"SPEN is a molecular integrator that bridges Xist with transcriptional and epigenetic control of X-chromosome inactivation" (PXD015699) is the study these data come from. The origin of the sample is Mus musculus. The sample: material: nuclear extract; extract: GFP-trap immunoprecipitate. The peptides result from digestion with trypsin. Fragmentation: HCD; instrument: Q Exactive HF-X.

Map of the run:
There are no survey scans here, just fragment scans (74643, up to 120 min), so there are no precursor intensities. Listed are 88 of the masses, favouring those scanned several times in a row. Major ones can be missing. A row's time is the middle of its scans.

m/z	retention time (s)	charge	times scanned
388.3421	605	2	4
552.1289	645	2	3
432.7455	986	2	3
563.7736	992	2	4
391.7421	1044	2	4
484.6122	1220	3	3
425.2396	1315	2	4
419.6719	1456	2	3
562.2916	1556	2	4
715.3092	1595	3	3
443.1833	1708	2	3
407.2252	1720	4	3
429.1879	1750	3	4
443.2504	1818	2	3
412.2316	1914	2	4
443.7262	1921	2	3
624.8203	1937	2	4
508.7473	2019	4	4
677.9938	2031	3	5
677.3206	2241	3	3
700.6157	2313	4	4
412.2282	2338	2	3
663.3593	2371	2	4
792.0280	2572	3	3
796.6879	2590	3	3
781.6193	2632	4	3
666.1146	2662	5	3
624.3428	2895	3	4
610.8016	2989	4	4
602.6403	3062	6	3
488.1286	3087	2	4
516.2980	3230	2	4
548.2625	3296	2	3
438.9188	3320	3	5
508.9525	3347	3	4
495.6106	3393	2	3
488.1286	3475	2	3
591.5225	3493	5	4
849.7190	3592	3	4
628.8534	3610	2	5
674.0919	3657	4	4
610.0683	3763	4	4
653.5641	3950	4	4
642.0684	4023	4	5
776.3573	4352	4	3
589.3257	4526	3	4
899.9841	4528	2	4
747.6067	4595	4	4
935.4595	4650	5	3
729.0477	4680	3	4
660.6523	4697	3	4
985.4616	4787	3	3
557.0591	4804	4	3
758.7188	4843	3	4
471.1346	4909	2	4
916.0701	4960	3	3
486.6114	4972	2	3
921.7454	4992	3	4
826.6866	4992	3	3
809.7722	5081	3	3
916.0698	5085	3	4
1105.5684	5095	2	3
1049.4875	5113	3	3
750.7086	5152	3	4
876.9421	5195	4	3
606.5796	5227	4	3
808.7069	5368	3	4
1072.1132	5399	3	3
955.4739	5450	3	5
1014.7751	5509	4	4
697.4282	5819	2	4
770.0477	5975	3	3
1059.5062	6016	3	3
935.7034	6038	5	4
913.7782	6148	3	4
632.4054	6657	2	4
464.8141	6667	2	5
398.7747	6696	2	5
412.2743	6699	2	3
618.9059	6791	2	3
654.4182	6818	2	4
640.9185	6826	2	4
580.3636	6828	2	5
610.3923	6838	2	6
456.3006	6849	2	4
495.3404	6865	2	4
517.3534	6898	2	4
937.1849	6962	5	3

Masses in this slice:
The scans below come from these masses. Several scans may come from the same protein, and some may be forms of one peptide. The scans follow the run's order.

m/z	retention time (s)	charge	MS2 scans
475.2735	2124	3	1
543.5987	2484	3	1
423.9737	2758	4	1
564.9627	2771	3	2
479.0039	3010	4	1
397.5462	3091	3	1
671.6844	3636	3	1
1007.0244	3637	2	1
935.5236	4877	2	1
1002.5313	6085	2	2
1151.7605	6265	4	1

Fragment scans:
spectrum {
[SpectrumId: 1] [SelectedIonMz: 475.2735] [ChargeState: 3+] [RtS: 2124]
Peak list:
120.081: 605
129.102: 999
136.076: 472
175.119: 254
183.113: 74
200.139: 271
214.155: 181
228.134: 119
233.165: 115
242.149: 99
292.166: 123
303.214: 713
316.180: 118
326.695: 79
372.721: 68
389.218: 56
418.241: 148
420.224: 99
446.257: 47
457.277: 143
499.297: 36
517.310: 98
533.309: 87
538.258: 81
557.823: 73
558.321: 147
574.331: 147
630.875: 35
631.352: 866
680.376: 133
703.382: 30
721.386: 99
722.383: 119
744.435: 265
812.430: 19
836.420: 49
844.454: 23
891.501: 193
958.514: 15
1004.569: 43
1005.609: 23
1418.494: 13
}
Candidates:
- YKQIFLGGVDKR (confidence 0.99)
From: ADP/ATP translocase 2 (Slc25a5, P51881)
Peak identities:
immonium F	120.081
immonium Y	136.076
y(1)	175.119
internal-QI-CO	214.155
internal-LGG	228.134
internal-QI	242.149
b(2)	292.166
y(2)	303.214
y(6)++	316.180
y(7)++	372.721
internal-QIF	389.218
y(3)	418.241
b(3)	420.224
y(8)++	446.257
y(4)-H2O	499.297
y(4)	517.310
b(4)	533.309
y(10)-H2O++	557.823
y(5)	574.331
y(11)++	630.875
y(6)	631.352
b(5)	680.376
y(7)	744.435
y(8)	891.501

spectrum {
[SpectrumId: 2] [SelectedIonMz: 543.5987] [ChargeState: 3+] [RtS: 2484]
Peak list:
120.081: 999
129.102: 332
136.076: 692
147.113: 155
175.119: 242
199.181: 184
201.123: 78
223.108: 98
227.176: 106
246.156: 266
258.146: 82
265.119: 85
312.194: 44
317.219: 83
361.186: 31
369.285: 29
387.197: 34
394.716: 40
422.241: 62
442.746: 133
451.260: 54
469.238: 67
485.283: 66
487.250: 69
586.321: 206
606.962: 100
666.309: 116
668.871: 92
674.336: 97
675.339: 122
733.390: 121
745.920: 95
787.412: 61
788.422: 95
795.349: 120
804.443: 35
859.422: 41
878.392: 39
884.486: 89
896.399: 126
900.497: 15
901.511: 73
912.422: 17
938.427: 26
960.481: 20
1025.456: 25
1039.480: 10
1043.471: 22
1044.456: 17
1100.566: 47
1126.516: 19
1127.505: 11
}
Candidates:
- KAEGTVFTEEDFQK (confidence 0.99)
From: Active regulator of SIRT1 (Rps19bp1, Q8C6B9)
Peak identities:
immonium F	120.081
y(1)-H2O	129.102
y(1)	147.113
y(2)-NH3	258.146
y(3)	422.241
b(5)-H2O	469.238
b(5)	487.250
b(6)	586.321
y(5)	666.309
b(7)	733.390
y(6)	795.349
y(7)-H2O	878.392
y(7)	896.399
y(8)-H2O	1025.456
y(8)	1043.471

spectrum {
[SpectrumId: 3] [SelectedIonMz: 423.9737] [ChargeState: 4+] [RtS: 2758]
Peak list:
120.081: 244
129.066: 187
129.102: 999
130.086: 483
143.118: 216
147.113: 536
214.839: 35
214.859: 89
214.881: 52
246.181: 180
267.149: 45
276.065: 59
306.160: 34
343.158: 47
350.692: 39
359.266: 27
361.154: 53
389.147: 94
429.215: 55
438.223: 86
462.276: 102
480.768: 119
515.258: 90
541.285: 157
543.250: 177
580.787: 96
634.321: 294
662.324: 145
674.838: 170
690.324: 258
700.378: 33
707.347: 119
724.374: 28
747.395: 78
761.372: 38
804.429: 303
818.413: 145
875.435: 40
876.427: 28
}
Candidates:
- AGAEREFKGLGDCLVK (confidence 0.99)
From: ADP/ATP translocase 2 (Slc25a5, P51881)
Peak identities:
immonium F	120.081
b(2)	129.066
y(1)-H2O	129.102
y(1)-NH3	130.086
y(1)	147.113
y(2)	246.181
internal-GDC	276.065
y(3)	359.266
internal-LGDC	389.147
y(4)	462.276
y(15)+++	541.285
y(6)	634.321
y(8)	804.429

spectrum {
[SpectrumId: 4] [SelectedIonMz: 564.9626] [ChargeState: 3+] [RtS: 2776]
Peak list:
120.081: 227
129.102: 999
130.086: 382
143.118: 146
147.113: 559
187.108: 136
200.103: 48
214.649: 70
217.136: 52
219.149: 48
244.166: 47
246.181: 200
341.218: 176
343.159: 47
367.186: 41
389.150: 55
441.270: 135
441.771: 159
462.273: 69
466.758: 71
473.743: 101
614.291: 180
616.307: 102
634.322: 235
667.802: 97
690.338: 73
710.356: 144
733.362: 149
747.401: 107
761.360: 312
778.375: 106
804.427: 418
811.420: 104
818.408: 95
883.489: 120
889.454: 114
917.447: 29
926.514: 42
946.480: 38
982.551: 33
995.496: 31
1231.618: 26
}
Same neutral mass as scan 3, in a different charge state and at about the same time. The peaks in common include that scan's y(1), y(2), y(4), y(6) and y(8).
Candidates:
- AGAEREFKGLGDCLVK (confidence 0.99)
From: ADP/ATP translocase 2 (Slc25a5, P51881)
Peak identities:
immonium F	120.081
y(1)-H2O	129.102
y(1)-NH3	130.086
y(1)	147.113
b(3)	200.103
y(2)	246.181
internal-GLGD	343.159
internal-LGDC	389.150
y(4)	462.273
y(9)++	466.758
b(9)++	473.743
b(6)	614.291
b(12)++	616.307
y(6)	634.322
b(13)++	667.802
a(7)	733.362
y(7)	747.401
b(7)	761.360
y(8)	804.427
y(15)++	811.420
b(8)	889.454
b(9)	946.480
b(12)	1231.618

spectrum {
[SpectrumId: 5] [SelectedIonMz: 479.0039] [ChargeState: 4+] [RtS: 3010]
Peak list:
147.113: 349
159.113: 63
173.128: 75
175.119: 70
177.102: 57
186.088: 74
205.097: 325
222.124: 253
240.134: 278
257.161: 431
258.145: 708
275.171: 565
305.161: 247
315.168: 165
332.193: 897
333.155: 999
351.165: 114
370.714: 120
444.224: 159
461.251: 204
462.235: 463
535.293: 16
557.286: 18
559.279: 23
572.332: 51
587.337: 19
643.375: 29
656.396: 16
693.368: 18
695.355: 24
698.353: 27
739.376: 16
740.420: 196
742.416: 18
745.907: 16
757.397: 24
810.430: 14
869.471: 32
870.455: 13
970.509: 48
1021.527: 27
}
Candidates:
- MKELGPTSVTEPAHFLR (confidence 0.90)
From: Enkurin domain-containing protein 1 (Enkd1, Q7TSV9)
Peak identities:
y(1)	175.119
b(3)-H2O++	186.088
y(6)++	370.714
y(9)++	535.293
y(4)	572.332
y(5)	643.375
b(7)-H2O	739.376
y(6)	740.420
b(7)	757.397
y(7)	869.471
y(8)	970.509

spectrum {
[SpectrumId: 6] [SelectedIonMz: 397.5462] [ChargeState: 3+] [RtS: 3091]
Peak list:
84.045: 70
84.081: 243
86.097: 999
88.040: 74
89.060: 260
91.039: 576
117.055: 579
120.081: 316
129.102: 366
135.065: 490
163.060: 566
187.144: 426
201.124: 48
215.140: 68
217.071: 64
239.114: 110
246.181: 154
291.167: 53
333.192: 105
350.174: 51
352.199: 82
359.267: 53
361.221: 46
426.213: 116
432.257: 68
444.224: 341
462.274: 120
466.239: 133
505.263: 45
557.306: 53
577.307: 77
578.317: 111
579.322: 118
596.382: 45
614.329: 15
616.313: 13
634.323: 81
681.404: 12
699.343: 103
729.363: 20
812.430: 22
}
Compared with scan 3, this peptide measures about 502.25 Da lighter. The peaks in common include that scan's y(2), y(3), y(4) and y(6).
Candidates:
- [Glu->pyro-Glu]-EFKGLGDCLVK (confidence 0.65)
From: ADP/ATP translocase 2 (Slc25a5, P51881), if the peptide is right
Peak identities:
a(1)	84.045
immonium K-NH3	84.081
immonium L/I	86.097
immonium D	88.040
immonium F	120.081
y(1)-H2O	129.102
y(2)	246.181
internal-FKG	333.192
y(3)	359.267
b(4)-H2O	426.213
b(4)	444.224
y(4)	462.274
b(5)	557.306
y(5)	577.307
b(6)	614.329
y(6)-H2O	616.313
y(6)	634.323
b(7)	729.363

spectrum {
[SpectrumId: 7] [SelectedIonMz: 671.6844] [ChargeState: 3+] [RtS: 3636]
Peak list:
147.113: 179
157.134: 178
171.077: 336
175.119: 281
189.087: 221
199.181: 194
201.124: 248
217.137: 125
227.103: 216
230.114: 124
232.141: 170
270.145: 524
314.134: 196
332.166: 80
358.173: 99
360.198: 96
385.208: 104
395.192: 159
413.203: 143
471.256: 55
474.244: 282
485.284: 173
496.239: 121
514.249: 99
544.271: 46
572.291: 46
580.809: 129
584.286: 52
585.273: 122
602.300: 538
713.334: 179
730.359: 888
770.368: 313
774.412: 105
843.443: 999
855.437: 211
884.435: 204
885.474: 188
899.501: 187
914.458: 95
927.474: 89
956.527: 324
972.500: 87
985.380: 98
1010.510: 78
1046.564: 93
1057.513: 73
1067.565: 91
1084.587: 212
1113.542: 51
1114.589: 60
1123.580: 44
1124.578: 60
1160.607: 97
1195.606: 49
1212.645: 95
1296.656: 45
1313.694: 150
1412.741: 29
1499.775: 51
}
Candidates:
- STVPESVTQQILQQNQGR (confidence 0.99)
From: Active regulator of SIRT1 (Rps19bp1, Q8C6B9)
Peak identities:
b(2)-H2O	171.077
y(1)	175.119
b(2)	189.087
internal-TV	201.124
internal-PE	227.103
internal-TQ	230.114
y(2)	232.141
b(3)-H2O	270.145
internal-PES	314.134
internal-TQQ	358.173
y(3)	360.198
b(4)	385.208
internal-VPES	413.203
internal-TQQI	471.256
y(4)	474.244
b(5)-H2O	496.239
b(5)	514.249
y(5)-NH3	585.273
y(5)	602.300
y(6)-NH3	713.334
y(6)	730.359
y(7)	843.443
y(8)	956.527
b(10)	1057.513
y(9)-NH3	1067.565
y(9)	1084.587
y(10)-NH3	1195.606
y(10)	1212.645
y(11)-NH3	1296.656
y(11)	1313.694

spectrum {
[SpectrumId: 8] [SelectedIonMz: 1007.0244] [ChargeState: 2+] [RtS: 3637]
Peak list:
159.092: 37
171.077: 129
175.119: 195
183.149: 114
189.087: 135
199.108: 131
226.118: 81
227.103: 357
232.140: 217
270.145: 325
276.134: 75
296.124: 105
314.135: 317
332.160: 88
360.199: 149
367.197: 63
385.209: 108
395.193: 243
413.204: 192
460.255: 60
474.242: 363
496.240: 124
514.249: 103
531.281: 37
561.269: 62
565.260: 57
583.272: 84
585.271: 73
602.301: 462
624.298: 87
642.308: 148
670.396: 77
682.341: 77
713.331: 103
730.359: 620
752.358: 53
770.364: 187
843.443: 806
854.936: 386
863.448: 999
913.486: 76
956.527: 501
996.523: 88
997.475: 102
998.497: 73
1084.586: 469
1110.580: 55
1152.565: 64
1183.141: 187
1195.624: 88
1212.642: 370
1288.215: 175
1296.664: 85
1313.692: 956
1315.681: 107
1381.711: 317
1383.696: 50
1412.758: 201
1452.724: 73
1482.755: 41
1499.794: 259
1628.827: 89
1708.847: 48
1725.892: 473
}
The same neutral mass as scan 7, at another charge and at about the same time. Shared peaks include that scan's y(4), y(5), y(6), y(7), y(8), y(9), y(10) and y(11).
Candidates:
- STVPESVTQQILQQNQGR (confidence 0.99)
From: Active regulator of SIRT1 (Rps19bp1, Q8C6B9)
Peak identities:
b(2)-H2O	171.077
y(1)	175.119
b(2)	189.087
internal-PE-CO	199.108
internal-PE	227.103
y(2)	232.140
b(3)-H2O	270.145
internal-PES-H2O	296.124
internal-PES	314.135
y(3)	360.199
b(4)-H2O	367.197
b(4)	385.209
internal-VPES	413.204
y(4)	474.242
b(5)-H2O	496.240
b(5)	514.249
b(6)-H2O	583.272
y(5)-NH3	585.271
y(5)	602.301
internal-PESVTQ	642.308
b(7)-H2O	682.341
y(6)-NH3	713.331
y(6)	730.359
y(7)	843.443
y(15)-NH3++	854.936
y(15)++	863.448
y(8)	956.527
y(9)	1084.586
y(10)-NH3	1195.624
y(10)	1212.642
y(11)-NH3	1296.664
y(11)	1313.692
y(12)	1412.758
y(13)-NH3	1482.755
y(13)	1499.794
y(14)	1628.827
y(15)-NH3	1708.847
y(15)	1725.892

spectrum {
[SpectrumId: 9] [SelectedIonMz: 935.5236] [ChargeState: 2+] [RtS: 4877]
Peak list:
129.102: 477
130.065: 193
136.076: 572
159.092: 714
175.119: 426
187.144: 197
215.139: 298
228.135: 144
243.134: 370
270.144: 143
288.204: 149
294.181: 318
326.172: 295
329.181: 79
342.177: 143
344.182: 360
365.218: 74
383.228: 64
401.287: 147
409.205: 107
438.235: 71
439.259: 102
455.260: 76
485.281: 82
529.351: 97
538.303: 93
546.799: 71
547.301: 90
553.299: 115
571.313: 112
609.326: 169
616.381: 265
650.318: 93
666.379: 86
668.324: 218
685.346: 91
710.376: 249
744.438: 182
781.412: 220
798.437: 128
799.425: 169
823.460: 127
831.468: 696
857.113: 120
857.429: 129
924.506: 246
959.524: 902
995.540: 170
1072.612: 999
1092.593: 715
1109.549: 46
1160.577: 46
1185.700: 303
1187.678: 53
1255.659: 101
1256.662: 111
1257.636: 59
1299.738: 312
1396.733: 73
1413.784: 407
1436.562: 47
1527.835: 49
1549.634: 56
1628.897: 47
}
Candidates:
- LETLNNLLQSQSQLLR (confidence 0.99)
From: Enkurin domain-containing protein 1 (Enkd1, Q7TSV9)
Peak identities:
y(1)	175.119
a(2)	215.139
internal-LN	228.135
b(2)	243.134
y(2)	288.204
b(3)-H2O	326.172
internal-TLN	329.181
internal-LNN	342.177
b(3)	344.182
y(3)	401.287
b(4)-H2O	439.259
internal-LNNL	455.260
y(4)	529.351
b(5)-H2O	553.299
b(5)	571.313
y(5)	616.381
b(6)-NH3	668.324
b(6)	685.346
y(6)	744.438
b(7)-NH3	781.412
b(7)	798.437
y(7)	831.468
y(8)	959.524
y(9)	1072.612
y(10)	1185.700
y(11)	1299.738
y(12)	1413.784

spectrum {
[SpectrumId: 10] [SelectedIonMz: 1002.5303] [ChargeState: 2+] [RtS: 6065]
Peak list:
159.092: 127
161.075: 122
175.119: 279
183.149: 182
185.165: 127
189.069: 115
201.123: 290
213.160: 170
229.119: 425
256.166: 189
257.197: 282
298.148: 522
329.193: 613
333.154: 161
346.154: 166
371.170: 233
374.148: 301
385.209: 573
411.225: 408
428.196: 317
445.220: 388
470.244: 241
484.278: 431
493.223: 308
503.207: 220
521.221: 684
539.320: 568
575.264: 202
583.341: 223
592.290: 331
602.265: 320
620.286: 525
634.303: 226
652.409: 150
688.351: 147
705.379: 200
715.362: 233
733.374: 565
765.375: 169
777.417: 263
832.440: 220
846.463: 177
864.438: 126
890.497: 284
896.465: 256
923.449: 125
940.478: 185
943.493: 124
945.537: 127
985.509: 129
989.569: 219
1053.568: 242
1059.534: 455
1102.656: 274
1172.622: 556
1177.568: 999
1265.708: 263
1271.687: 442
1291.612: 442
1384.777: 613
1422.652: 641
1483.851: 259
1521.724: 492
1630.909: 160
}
Candidates:
- GMGGAFVLVLYDEIKKYT (confidence 0.99)
From: ADP/ATP translocase 2 (Slc25a5, P51881)
Peak identities:
a(2)	161.075
b(2)	189.069
internal-GGAF	333.154
a(5)	346.154
b(5)	374.148
y(3)	411.225
a(6)	493.223
b(6)-H2O	503.207
b(6)	521.221
y(4)	539.320
a(7)	592.290
b(7)	620.286
y(5)	652.409
a(8)	705.379
b(8)-H2O	715.362
b(8)	733.374
b(9)	832.440
y(7)	896.465
b(10)	945.537
y(8)	1059.534
y(9)	1172.622
y(10)	1271.687
y(11)	1384.777
y(12)	1483.851
y(13)	1630.909

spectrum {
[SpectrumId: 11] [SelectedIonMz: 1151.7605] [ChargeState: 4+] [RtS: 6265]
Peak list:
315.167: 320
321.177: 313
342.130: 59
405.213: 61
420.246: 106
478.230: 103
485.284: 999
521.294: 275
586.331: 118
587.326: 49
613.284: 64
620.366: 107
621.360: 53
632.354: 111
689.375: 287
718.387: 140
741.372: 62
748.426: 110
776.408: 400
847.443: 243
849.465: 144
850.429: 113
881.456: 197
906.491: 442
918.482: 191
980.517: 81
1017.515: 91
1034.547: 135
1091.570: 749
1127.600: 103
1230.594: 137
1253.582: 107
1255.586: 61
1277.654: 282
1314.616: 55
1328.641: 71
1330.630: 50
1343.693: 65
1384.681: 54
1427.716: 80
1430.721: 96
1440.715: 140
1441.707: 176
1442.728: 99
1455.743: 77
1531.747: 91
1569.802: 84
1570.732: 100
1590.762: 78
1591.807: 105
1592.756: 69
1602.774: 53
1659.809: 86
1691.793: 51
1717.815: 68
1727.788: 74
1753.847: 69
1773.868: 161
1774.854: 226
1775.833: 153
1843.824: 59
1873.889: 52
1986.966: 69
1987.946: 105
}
Candidates: unassigned

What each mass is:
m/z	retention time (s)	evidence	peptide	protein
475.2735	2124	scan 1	YKQIFLGGVDKR	Slc25a5
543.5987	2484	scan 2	KAEGTVFTEEDFQK	Rps19bp1
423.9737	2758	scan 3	AGAEREFKGLGDCLVK	Slc25a5
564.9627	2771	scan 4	AGAEREFKGLGDCLVK	Slc25a5
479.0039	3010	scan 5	MKELGPTSVTEPAHFLR	Enkd1
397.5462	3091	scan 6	[Glu->pyro-Glu]-EFKGLGDCLVK (uncertain)	Slc25a5, if the peptide is right
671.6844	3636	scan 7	STVPESVTQQILQQNQGR	Rps19bp1
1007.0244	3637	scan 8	STVPESVTQQILQQNQGR	Rps19bp1
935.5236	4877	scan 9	LETLNNLLQSQSQLLR	Enkd1
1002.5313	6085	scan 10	GMGGAFVLVLYDEIKKYT	Slc25a5
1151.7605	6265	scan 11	not assigned	-

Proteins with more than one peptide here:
- Scans 1, 3, 4 and 10: 3 peptides of ADP/ATP translocase 2 (Slc25a5, P51881). These scans cover residues 95-106, 148-163 and 281-298 of its 298 residues. Scan 6 may belong here too.
- Scans 2, 7 and 8: 2 peptides of Active regulator of SIRT1 (Rps19bp1, Q8C6B9). These scans cover residues 86-103 and 122-135 of its 143 residues.
- Scans 5 and 9: 2 peptides of Enkurin domain-containing protein 1 (Enkd1, Q7TSV9). These scans cover residues 150-166 and 285-300 of its 346 residues.